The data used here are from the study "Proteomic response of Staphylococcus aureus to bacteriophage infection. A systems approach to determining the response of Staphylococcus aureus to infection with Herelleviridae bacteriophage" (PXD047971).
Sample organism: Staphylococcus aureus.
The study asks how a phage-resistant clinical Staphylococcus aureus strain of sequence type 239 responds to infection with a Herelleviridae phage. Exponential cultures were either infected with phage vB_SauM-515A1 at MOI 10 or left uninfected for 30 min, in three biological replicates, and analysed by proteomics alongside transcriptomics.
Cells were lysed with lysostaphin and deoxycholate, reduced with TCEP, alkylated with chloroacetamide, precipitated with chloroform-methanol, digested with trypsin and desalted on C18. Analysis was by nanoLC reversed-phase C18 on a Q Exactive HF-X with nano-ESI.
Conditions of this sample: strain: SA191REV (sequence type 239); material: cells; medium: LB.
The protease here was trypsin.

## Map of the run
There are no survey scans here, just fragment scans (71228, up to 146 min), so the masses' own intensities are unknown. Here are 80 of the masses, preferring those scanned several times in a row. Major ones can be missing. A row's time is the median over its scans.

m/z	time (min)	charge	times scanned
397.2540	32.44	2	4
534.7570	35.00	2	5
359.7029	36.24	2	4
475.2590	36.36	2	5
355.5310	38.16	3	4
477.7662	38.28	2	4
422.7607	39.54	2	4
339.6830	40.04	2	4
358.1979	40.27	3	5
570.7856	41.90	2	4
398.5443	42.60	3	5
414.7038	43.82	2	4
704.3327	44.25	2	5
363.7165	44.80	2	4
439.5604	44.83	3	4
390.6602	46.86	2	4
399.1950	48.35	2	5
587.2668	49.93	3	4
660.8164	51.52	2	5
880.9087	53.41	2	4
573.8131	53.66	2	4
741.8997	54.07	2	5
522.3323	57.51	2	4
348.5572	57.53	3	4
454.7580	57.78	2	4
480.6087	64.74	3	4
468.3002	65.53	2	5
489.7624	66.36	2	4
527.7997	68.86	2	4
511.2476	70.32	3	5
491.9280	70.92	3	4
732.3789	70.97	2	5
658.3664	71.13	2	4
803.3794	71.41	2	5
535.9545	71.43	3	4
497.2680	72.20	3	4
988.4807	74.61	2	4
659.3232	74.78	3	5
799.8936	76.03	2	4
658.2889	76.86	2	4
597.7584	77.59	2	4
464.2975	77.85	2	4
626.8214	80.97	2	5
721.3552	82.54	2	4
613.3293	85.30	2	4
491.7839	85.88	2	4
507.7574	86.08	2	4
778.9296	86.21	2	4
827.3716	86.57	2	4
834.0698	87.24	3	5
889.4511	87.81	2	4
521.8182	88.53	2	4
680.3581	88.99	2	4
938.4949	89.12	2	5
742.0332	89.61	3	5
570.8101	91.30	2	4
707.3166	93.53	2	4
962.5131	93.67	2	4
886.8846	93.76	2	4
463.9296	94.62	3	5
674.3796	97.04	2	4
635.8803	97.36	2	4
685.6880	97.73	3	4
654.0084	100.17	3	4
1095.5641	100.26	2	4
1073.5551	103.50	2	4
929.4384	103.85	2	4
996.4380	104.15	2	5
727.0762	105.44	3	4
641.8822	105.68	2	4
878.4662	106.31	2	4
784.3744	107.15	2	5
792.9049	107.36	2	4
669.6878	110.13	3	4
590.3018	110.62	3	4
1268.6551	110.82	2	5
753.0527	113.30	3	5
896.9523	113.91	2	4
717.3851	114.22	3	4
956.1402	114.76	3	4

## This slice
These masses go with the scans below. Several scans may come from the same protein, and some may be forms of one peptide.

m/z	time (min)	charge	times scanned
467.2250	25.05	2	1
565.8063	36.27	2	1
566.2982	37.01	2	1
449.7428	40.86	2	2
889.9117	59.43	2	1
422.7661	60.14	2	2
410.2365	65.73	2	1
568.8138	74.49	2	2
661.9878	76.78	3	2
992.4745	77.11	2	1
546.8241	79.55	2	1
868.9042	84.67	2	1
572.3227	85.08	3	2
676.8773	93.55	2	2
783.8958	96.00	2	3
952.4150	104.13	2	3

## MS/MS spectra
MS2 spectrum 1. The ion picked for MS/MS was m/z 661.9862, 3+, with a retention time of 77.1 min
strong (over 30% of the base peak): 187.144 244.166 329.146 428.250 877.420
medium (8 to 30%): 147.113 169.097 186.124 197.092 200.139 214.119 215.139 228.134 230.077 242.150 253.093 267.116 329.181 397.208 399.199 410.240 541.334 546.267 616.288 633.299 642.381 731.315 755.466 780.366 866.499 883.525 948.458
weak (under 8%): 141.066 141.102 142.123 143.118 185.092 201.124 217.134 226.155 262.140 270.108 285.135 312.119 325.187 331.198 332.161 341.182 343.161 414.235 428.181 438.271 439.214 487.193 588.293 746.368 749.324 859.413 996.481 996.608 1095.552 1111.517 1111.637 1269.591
Peptide call: TINVGTEGTYAPFSFHDK - firm, 99%
Protein: Cysteine ABC transporter, substrate-binding protein (E1948_02165, A0AAE8P9K4)
Annotation: 141.10 [int. AP-CO], 147.11 [y1], 169.10 [int. AP], 187.14 [a2], 200.14 [int. IN-CO], 215.14 [b2], 228.13 [int. IN], 253.09 [int. HD], 262.14 [y2], 285.14 [int. FH], 329.18 [b3], 332.16 [int. YAP], 399.20 [y3], 410.24 [b4-H2O], 428.25 [b4], 439.21 [y7^2], 487.19 [int. SFHD], 546.27 [y4], 616.29 [int. PFSFH], 633.30 [y5], 731.32 [int. PFSFHD], 780.37 [y6], 859.41 [y7-H2O], 877.42 [y7], 948.46 [y8], 1111.52 [y9], 1269.59 [y11]
Another precursor seems to contribute: VNDIQLTIPSPK (2+, m/z 662.88): 214.12 [b2], 244.17 [y2], 329.15 [b3], 331.20 [y3], 541.33 [y5], 642.38 [y6], 755.47 [y7], 883.53 [y8], 996.61 [y9], 1111.64 [y10]

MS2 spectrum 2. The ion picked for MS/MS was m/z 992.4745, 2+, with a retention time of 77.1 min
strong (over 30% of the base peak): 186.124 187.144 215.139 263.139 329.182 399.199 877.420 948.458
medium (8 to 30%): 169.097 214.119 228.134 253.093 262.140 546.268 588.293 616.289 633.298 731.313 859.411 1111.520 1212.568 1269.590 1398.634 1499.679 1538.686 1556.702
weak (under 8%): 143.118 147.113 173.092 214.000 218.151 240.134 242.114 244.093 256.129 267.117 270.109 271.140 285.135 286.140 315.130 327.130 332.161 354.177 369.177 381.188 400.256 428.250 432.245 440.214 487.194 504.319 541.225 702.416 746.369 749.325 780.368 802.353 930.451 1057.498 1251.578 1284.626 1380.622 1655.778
The same neutral mass as scan 1, at another charge and at about the same time. Recurring here: that scan's y3, y4, y5, y6, y7, y8, y9 and y11.
Peptide call: TINVGTEGTYAPFSFHDK - firm, 99%
Protein: Cysteine ABC transporter, substrate-binding protein (E1948_02165, A0AAE8P9K4)
Annotation: 147.11 [y1], 169.10 [int. AP], 186.12 [int. NV-CO], 187.14 [a2], 214.12 [int. NV], 215.14 [b2], 228.13 [int. IN], 253.09 [int. HD], 262.14 [y2], 271.14 [int. NVG], 285.14 [int. FH], 329.18 [b3], 332.16 [int. YAP], 381.19 [y3-H2O], 399.20 [y3], 400.26 [a4], 428.25 [b4], 487.19 [int. SFHD], 546.27 [y4], 616.29 [int. PFSFH], 633.30 [y5], 731.31 [int. PFSFHD], 780.37 [y6], 859.41 [y7-H2O], 877.42 [y7], 930.45 [y8-H2O], 948.46 [y8], 1111.52 [y9], 1212.57 [y10], 1251.58 [y11-H2O], 1269.59 [y11], 1380.62 [y12-H2O], 1398.63 [y12], 1499.68 [y13], 1538.69 [y14-H2O], 1556.70 [y14], 1655.78 [y15]

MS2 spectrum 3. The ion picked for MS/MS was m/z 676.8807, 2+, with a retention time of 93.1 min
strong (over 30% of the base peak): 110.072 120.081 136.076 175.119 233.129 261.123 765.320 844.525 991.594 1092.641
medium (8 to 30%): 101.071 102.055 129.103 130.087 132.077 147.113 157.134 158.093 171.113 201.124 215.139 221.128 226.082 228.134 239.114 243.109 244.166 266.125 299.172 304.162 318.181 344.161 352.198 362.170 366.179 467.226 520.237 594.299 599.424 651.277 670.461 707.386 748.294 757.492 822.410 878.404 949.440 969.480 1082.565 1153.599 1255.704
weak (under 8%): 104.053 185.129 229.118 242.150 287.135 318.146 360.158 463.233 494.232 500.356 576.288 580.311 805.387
Peptide call: PYTFSSAVLVIR - firm, 99%
Protein: Cysteine ABC transporter, substrate-binding protein (E1948_02165, A0AAE8P9K4)
Annotation: 120.08 [immonium F], 136.08 [immonium Y], 158.09 [y1-NH3], 171.11 [int. AV], 175.12 [y1], 233.13 [a2], 261.12 [b2], 344.16 [b3-H2O], 362.17 [b3], 500.36 [y4], 599.42 [y5], 670.46 [y6], 757.49 [y7], 844.53 [y8], 991.59 [y9], 1092.64 [y10], 1255.70 [y11]

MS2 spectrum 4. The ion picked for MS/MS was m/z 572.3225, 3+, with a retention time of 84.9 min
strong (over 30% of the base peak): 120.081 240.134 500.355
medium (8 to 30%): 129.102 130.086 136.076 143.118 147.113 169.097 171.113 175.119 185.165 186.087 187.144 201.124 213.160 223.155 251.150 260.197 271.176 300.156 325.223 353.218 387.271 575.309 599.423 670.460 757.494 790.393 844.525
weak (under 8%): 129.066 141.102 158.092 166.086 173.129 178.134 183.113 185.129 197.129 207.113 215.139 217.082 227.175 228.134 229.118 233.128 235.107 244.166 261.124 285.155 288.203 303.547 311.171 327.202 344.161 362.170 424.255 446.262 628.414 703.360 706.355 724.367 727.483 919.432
Against scan 3, this peptide measures about 362.20 Da heavier. Recurring here: scan 3's y1, y4, y5, y6, y7 and y8. Moved by the same mass: that scan's b3 to 724.37 (b6 here).
Peptide call: FSKPYTFSSAVLVIR - firm, 99%
Protein: Cysteine ABC transporter, substrate-binding protein (E1948_02165, A0AAE8P9K4)
Annotation: 120.08 [immonium F], 136.08 [immonium Y], 158.09 [y1-NH3], 175.12 [y1], 185.17 [int. VL-CO], 207.11 [a2], 213.16 [int. VL], 233.13 [int. PY-CO], 235.11 [b2], 261.12 [int. PY], 271.18 [y2-NH3], 288.20 [y2], 344.16 [int. PYT-H2O], 362.17 [int. PYT], 387.27 [y3], 500.36 [y4], 599.42 [y5], 670.46 [y6], 706.36 [b6-H2O], 724.37 [b6], 757.49 [y7], 844.53 [y8]
Another precursor seems to contribute: GLEVGQIVESGAEADIK (3+, m/z 572.30): 147.11 [y1], 171.11 [b2], 260.20 [y2], 300.16 [b3], 446.26 [y4], 703.36 [y7], 790.39 [y8], 919.43 [y9]

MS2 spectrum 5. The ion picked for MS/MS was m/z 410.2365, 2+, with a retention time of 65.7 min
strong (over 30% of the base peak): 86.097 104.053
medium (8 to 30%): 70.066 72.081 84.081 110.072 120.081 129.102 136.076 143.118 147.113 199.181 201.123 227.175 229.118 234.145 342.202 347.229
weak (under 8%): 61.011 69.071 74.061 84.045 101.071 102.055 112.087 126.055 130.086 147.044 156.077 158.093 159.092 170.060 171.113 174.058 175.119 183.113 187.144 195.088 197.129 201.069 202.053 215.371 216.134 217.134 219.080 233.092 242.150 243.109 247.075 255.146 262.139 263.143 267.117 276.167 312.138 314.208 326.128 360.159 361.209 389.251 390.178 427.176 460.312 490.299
Peptide call: MDLLLSK - fair, 65%; MDILISK - speculative, 35%
The I/L forms fit the peaks equally well.
Protein: Cysteine ABC transporter, substrate-binding protein (E1948_02165, A0AAE8P9K4)
Annotation for the first candidate: 84.08 [immonium K-NH3], 86.10 [immonium L/I], 104.05 [immonium M], 129.10 [y1-H2O], 130.09 [y1-NH3], 147.11 [y1], 183.11 [int. LS-H2O], 199.18 [int. LL-CO], 201.12 [int. LS], 216.13 [y2-H2O], 219.08 [a2], 227.18 [int. LL], 229.12 [int. DL], 234.15 [y2], 247.08 [b2], 314.21 [int. LLS], 342.20 [int. DLL], 347.23 [y3], 360.16 [b3], 460.31 [y4]

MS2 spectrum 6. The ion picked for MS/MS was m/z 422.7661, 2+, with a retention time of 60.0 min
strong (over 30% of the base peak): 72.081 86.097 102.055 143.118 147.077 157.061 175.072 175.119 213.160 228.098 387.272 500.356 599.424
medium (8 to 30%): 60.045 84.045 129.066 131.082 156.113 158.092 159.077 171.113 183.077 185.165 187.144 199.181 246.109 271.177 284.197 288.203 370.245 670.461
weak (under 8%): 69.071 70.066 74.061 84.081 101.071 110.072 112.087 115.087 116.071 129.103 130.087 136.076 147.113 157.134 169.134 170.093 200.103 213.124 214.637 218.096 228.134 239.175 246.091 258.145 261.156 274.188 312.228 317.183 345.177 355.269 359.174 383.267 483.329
Relative to scan 3, the neutral mass is about 508.23 Da lighter. Recurring here: scan 3's y1, y4, y5 and y6.
Peptide call: SSAVLVIR - firm, 99%
Protein: Cysteine ABC transporter, substrate-binding protein (E1948_02165, A0AAE8P9K4)
Annotation: 60.05 [a1], 72.08 [immonium V], 86.10 [immonium L/I], 112.09 [immonium R-NH3], 131.08 [int. SA-CO], 143.12 [int. AV-CO], 147.08 [a2], 157.06 [b2-H2O], 158.09 [y1-NH3], 159.08 [int. SA], 171.11 [int. AV], 175.07 [b2], 175.12 [y1], 185.17 [int. VL-CO], 213.16 [int. VL], 228.10 [b3-H2O], 246.11 [b3], 258.15 [int. SAV], 271.18 [y2-NH3], 284.20 [int. AVL], 288.20 [y2], 312.23 [int. VLV], 317.18 [a4], 345.18 [b4], 370.25 [y3-NH3], 383.27 [int. AVLV], 387.27 [y3], 483.33 [y4-NH3], 500.36 [y4], 599.42 [y5], 670.46 [y6]

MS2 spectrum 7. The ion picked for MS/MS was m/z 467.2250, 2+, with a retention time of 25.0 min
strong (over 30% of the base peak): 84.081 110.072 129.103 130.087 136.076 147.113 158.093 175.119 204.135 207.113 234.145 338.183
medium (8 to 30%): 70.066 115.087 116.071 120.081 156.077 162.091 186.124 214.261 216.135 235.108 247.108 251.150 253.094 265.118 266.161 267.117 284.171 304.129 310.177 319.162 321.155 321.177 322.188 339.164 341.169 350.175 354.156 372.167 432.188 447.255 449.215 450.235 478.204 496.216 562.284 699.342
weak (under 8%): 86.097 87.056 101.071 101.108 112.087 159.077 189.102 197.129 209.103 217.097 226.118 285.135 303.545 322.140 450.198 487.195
Peptide call: SFHDKDGK - firm, 99%
Protein: Cysteine ABC transporter, substrate-binding protein (E1948_02165, A0AAE8P9K4)
Annotation: 84.08 [immonium K-NH3], 101.11 [immonium K], 110.07 [immonium H], 120.08 [immonium F], 129.10 [y1-H2O], 130.09 [y1-NH3], 147.11 [y1], 186.12 [y2-H2O], 204.14 [y2], 207.11 [a2], 217.10 [b2-H2O], 235.11 [b2], 319.16 [y3], 341.17 [y6-H2O^2], 350.18 [y6^2], 354.16 [b3-H2O], 372.17 [b3], 447.26 [y4], 487.20 [b4], 496.22 [int. HDKD], 562.28 [y5], 699.34 [y6]

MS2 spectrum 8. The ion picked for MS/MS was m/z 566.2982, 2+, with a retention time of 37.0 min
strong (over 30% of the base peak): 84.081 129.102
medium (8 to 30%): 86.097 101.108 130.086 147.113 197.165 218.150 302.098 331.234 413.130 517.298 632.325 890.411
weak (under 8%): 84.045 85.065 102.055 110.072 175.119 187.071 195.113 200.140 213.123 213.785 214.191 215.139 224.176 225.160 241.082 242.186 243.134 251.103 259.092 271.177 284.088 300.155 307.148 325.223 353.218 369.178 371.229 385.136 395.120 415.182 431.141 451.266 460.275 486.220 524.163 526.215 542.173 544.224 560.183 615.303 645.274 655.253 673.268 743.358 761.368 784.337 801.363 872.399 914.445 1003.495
Peptide call: KIEEN(+0.98)GELAK - firm, 99%
Protein: Cysteine ABC transporter, substrate-binding protein (E1948_02165, A0AAE8P9K4)
Annotation: 84.05 [immonium E-H2O], 84.08 [immonium K-NH3], 86.10 [immonium L/I], 101.11 [a1], 102.06 [immonium E], 129.10 [y1-H2O], 130.09 [y1-NH3], 147.11 [y1], 200.14 [y2-H2O], 214.19 [a2], 218.15 [y2], 224.18 [b2-H2O], 225.16 [b2-NH3], 242.19 [b2], 284.09 [int. EN(+0.98)G-H2O], 300.16 [int. GEL], 302.10 [int. EN(+0.98)G], 331.23 [y3], 353.22 [b3-H2O], 371.23 [b3], 415.18 [int. N(+0.98)GEL], 431.14 [int. EEN(+0.98)G], 460.28 [y4], 517.30 [y5], 615.30 [b5], 632.33 [y6], 743.36 [y7-H2O], 761.37 [y7], 784.34 [b7-NH3], 801.36 [b7], 872.40 [y8-H2O], 890.41 [y8], 914.45 [b8], 1003.50 [y9]

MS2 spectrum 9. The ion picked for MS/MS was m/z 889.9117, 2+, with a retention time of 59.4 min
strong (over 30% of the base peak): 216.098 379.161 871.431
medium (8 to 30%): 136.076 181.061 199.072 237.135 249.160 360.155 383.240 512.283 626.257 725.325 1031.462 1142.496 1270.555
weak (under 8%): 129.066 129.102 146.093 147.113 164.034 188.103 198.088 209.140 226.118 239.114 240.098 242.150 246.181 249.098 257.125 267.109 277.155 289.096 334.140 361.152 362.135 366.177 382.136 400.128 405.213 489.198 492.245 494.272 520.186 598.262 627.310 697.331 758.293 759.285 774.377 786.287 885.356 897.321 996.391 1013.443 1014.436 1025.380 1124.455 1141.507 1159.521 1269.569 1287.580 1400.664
Peptide call: no peptide assigned

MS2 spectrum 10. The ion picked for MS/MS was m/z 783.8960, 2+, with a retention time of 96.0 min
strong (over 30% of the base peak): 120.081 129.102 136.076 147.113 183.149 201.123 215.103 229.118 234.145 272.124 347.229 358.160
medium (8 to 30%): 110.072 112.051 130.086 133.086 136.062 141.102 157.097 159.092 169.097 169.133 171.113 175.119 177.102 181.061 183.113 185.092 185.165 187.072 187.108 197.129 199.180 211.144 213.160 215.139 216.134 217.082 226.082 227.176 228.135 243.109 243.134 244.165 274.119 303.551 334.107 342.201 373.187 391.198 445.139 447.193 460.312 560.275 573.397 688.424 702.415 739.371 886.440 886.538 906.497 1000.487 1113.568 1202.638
Peptide call: VDGFNQSMDLLLSK - firm, 99%
Protein: Cysteine ABC transporter, substrate-binding protein (E1948_02165, A0AAE8P9K4)
Annotation: 120.08 [immonium F], 129.10 [y1-H2O], 130.09 [y1-NH3], 147.11 [y1], 187.11 [a2], 215.10 [b2], 216.13 [y2-H2O], 234.15 [y2], 272.12 [b3], 334.11 [int. SMD], 342.20 [int. DLL], 347.23 [y3], 447.19 [int. SMDL], 460.31 [y4], 573.40 [y5], 688.42 [y6], 906.50 [y8]

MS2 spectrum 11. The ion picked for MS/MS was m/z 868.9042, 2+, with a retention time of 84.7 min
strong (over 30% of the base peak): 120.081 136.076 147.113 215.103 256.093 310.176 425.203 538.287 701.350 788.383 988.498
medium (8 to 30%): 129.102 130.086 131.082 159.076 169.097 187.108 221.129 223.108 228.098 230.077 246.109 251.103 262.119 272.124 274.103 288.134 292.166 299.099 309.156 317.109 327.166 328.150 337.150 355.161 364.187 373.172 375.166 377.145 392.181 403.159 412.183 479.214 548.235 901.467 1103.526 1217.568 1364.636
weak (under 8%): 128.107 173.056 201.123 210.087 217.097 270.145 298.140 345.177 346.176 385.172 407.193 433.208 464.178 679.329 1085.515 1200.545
Peptide call: VDGTFNDSLSYLDYK - firm, 99%
Protein: Cysteine ABC transporter, substrate-binding protein (E1948_02165, A0AAE8P9K4)
Annotation: 120.08 [immonium F], 129.10 [y1-H2O], 130.09 [y1-NH3], 131.08 [int. GT-CO], 136.08 [immonium Y], 147.11 [y1], 159.08 [int. GT], 173.06 [int. DG], 187.11 [a2], 201.12 [int. SL], 215.10 [b2], 223.11 [int. SY-CO], 230.08 [int. ND], 251.10 [int. SY], 256.09 [int. DGT-H2O], 262.12 [int. FN], 272.12 [b3], 274.10 [int. DGT], 292.17 [y2-H2O], 299.10 [int. NDS-H2O], 310.18 [y2], 317.11 [int. NDS], 345.18 [a4], 346.18 [int. LSY-H2O], 355.16 [b4-H2O], 364.19 [int. LSY], 373.17 [b4], 377.15 [int. FND], 392.18 [int. YLD], 407.19 [y3-H2O], 425.20 [y3], 464.18 [int. FNDS], 479.21 [int. SYLD], 538.29 [y4], 701.35 [y5], 788.38 [y6], 901.47 [y7], 988.50 [y8], 1085.52 [y9-H2O], 1103.53 [y9], 1200.55 [y10-NH3], 1217.57 [y10], 1364.64 [y11]

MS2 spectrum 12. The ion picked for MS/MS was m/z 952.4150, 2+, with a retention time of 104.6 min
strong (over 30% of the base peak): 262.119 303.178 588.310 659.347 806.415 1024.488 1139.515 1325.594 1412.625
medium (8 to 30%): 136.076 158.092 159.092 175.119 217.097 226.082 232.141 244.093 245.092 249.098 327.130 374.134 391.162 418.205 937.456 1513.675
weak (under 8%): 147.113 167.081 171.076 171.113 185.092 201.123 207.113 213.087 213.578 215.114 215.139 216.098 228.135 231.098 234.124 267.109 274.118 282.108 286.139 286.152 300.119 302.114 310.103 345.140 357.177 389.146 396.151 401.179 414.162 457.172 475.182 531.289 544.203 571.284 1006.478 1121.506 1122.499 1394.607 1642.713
Peptide call: FNETSWDSMFAGLDAGR - firm, 99%
Protein: Cysteine ABC transporter, substrate-binding protein (E1948_02165, A0AAE8P9K4)
Annotation: 158.09 [y1-NH3], 159.09 [immonium W], 171.11 [int. GL], 175.12 [y1], 213.09 [int. ET-H2O], 215.11 [y2-NH3], 216.10 [int. NE-CO], 226.08 [int. NE-H2O], 231.10 [int. ET], 232.14 [y2], 234.12 [a2], 244.09 [int. NE], 245.09 [b2-NH3], 262.12 [b2], 274.12 [int. SW], 286.14 [int. GLD], 286.15 [y3-NH3], 302.11 [int. WD], 303.18 [y3], 327.13 [int. NET-H2O], 345.14 [int. NET], 357.18 [int. AGLD], 374.13 [b3-NH3], 389.15 [int. SWD], 391.16 [b3], 401.18 [y4-NH3], 418.21 [y4], 475.18 [b4-NH3], 531.29 [y5], 571.28 [y6-NH3], 588.31 [y6], 659.35 [y7], 806.42 [y8], 937.46 [y9], 1006.48 [y10-H2O], 1024.49 [y10], 1121.51 [y11-H2O], 1122.50 [y11-NH3], 1139.52 [y11], 1325.59 [y12], 1394.61 [y13-H2O], 1412.63 [y13], 1513.68 [y14], 1642.71 [y15]

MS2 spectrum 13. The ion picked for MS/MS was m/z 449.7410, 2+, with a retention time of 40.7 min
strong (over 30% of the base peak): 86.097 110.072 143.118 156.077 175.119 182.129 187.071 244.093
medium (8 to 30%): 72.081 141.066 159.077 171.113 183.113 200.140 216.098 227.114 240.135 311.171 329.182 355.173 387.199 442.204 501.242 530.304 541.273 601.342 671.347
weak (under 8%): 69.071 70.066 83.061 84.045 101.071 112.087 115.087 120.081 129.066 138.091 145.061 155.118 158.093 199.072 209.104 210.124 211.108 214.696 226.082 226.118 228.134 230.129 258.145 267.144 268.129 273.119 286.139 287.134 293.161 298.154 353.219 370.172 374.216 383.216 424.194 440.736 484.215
Peptide call: QVGINPDR - firm, 98%
Protein: Cysteine ABC transporter, substrate-binding protein (E1948_02165, A0AAE8P9K4)
Annotation: 70.07 [immonium P], 72.08 [immonium V], 84.05 [immonium Q-NH3], 86.10 [immonium L/I], 101.07 [a1], 112.09 [immonium R-NH3], 158.09 [y1-NH3], 175.12 [y1], 200.14 [a2], 210.12 [b2-H2O], 211.11 [b2-NH3], 228.13 [b2], 267.14 [b3-H2O], 268.13 [b3-NH3], 273.12 [y2-NH3], 370.17 [y3-NH3], 387.20 [y3], 440.74 [parent-H2O^2], 484.22 [y4-NH3], 501.24 [y4], 671.35 [y6]

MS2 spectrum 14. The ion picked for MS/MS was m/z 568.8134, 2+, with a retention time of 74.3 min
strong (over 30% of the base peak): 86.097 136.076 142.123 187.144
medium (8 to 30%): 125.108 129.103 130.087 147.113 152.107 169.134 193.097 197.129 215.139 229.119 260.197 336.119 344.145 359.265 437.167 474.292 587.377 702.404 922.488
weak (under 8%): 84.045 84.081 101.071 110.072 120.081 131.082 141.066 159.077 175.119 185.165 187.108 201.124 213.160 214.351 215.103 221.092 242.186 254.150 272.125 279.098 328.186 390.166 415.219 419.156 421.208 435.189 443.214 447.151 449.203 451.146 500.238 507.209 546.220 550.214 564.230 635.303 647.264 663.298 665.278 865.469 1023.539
Peptide call: LTGYDIDVIK - firm, 99%
Protein: Cysteine ABC transporter, substrate-binding protein (E1948_02165, A0AAE8P9K4)
Annotation: 84.08 [immonium K-NH3], 86.10 [immonium L/I], 129.10 [y1-H2O], 130.09 [y1-NH3], 131.08 [int. TG-CO], 136.08 [immonium Y], 141.07 [int. TG-H2O], 147.11 [y1], 159.08 [int. TG], 185.17 [int. VI-CO], 187.11 [int. DV-CO], 187.14 [a2], 193.10 [int. GY-CO], 197.13 [b2-H2O], 201.12 [int. DI-CO], 213.16 [int. VI], 215.10 [int. DV], 215.14 [b2], 221.09 [int. GY], 229.12 [int. DI], 242.19 [y2-H2O], 254.15 [b3-H2O], 260.20 [y2], 279.10 [int. YD], 328.19 [int. IDV], 336.12 [int. GYD], 344.15 [int. DID], 359.27 [y3], 437.17 [int. TGYD], 443.21 [int. DIDV], 449.20 [int. GYDI], 474.29 [y4], 507.21 [int. YDID], 587.38 [y5], 702.40 [y6], 865.47 [y7], 922.49 [y8], 1023.54 [y9]

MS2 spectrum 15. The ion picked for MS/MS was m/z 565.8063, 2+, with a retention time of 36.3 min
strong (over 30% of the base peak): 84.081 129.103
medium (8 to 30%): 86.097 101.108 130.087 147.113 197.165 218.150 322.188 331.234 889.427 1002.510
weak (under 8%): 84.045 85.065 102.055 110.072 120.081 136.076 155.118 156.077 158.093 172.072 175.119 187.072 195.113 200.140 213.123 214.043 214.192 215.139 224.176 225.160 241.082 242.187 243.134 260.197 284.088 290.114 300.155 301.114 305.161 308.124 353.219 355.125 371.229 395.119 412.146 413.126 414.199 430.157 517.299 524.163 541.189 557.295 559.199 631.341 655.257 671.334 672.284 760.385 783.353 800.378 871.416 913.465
Compared with scan 8, the neutral mass is about 0.98 Da lighter. Recurring here: that scan's b2, b3, y1, y2, y3 and y5. Shifted by that mass: that scan's b7 to 800.38, b8 to 913.47, y6 to 631.34, y7 to 760.39, y8 to 889.43.
Peptide call: KIEENGELAK - firm, 99%
Protein: Cysteine ABC transporter, substrate-binding protein (E1948_02165, A0AAE8P9K4)
Annotation: 84.05 [immonium E-H2O], 84.08 [immonium K-NH3], 86.10 [immonium L/I], 101.11 [a1], 102.06 [immonium E], 129.10 [y1-H2O], 130.09 [y1-NH3], 147.11 [y1], 200.14 [y2-H2O], 214.19 [a2], 218.15 [y2], 224.18 [b2-H2O], 225.16 [b2-NH3], 242.19 [b2], 300.16 [int. GEL], 301.11 [int. ENG], 331.23 [y3], 353.22 [b3-H2O], 371.23 [b3], 414.20 [int. NGEL], 430.16 [int. EENG], 517.30 [y5], 557.30 [parent-NH3^2], 631.34 [y6], 671.33 [b6], 760.39 [y7], 783.35 [b7-NH3], 800.38 [b7], 871.42 [y8-H2O], 889.43 [y8], 913.47 [b8], 1002.51 [y9]

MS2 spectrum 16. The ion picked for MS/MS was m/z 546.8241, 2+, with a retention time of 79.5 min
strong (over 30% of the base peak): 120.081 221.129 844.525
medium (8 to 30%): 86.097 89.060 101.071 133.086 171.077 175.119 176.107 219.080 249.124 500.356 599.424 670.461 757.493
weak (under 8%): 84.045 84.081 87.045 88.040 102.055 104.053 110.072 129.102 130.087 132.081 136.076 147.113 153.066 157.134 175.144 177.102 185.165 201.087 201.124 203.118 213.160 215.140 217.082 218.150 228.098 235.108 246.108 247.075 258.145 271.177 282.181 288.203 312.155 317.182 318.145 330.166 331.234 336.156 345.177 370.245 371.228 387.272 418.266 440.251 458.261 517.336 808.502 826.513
Compared with scan 6, this peptide measures about 248.12 Da heavier. Shared peaks include that scan's y1, y2, y3, y4, y5 and y6.
Peptide call: TFSSAVLVIR - firm, 99%
Protein: Cysteine ABC transporter, substrate-binding protein (E1948_02165, A0AAE8P9K4)
Annotation: 86.10 [immonium L/I], 120.08 [immonium F], 175.12 [y1], 185.17 [int. VL-CO], 213.16 [int. VL], 221.13 [a2], 228.10 [int. SSA-H2O], 235.11 [int. FS], 246.11 [int. SSA], 249.12 [b2], 258.15 [int. SAV], 271.18 [y2-NH3], 288.20 [y2], 318.15 [b3-H2O], 336.16 [b3], 345.18 [int. SSAV], 370.25 [y3-NH3], 371.23 [int. SAVL], 387.27 [y3], 500.36 [y4], 599.42 [y5], 670.46 [y6], 757.49 [y7], 826.51 [y8-H2O], 844.53 [y8]

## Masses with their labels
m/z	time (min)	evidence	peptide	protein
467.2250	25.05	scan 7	SFHDKDGK	Cysteine ABC transporter, substrate-binding protein (A0AAE8P9K4)
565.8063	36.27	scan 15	KIEENGELAK	Cysteine ABC transporter, substrate-binding protein (A0AAE8P9K4)
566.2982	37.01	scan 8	KIEEN(+0.98)GELAK	Cysteine ABC transporter, substrate-binding protein (A0AAE8P9K4)
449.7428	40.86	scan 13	QVGINPDR	Cysteine ABC transporter, substrate-binding protein (A0AAE8P9K4)
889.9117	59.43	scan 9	unknown	-
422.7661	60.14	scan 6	SSAVLVIR	Cysteine ABC transporter, substrate-binding protein (A0AAE8P9K4)
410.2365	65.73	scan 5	MDLLLSK (I or L uncertain)	Cysteine ABC transporter, substrate-binding protein (A0AAE8P9K4)
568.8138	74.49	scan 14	LTGYDIDVIK	Cysteine ABC transporter, substrate-binding protein (A0AAE8P9K4)
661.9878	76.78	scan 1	TINVGTEGTYAPFSFHDK	Cysteine ABC transporter, substrate-binding protein (A0AAE8P9K4)
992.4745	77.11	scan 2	TINVGTEGTYAPFSFHDK	Cysteine ABC transporter, substrate-binding protein (A0AAE8P9K4)
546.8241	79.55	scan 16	TFSSAVLVIR	Cysteine ABC transporter, substrate-binding protein (A0AAE8P9K4)
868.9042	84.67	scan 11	VDGTFNDSLSYLDYK	Cysteine ABC transporter, substrate-binding protein (A0AAE8P9K4)
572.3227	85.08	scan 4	FSKPYTFSSAVLVIR	Cysteine ABC transporter, substrate-binding protein (A0AAE8P9K4)
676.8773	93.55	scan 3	PYTFSSAVLVIR	Cysteine ABC transporter, substrate-binding protein (A0AAE8P9K4)
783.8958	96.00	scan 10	VDGFNQSMDLLLSK	Cysteine ABC transporter, substrate-binding protein (A0AAE8P9K4)
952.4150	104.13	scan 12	FNETSWDSMFAGLDAGR	Cysteine ABC transporter, substrate-binding protein (A0AAE8P9K4)

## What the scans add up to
- Scans 1, 2, 3, 4, 5, 6, 7, 8, 10, 11, 12, 13, 14, 15 and 16: 13 peptides of Cysteine ABC transporter, substrate-binding protein (E1948_02165, A0AAE8P9K4). These scans cover residues 34-64, 76-92, 99-106, 112-126, 165-178, 180-194 and 236-245 of its 259 residues.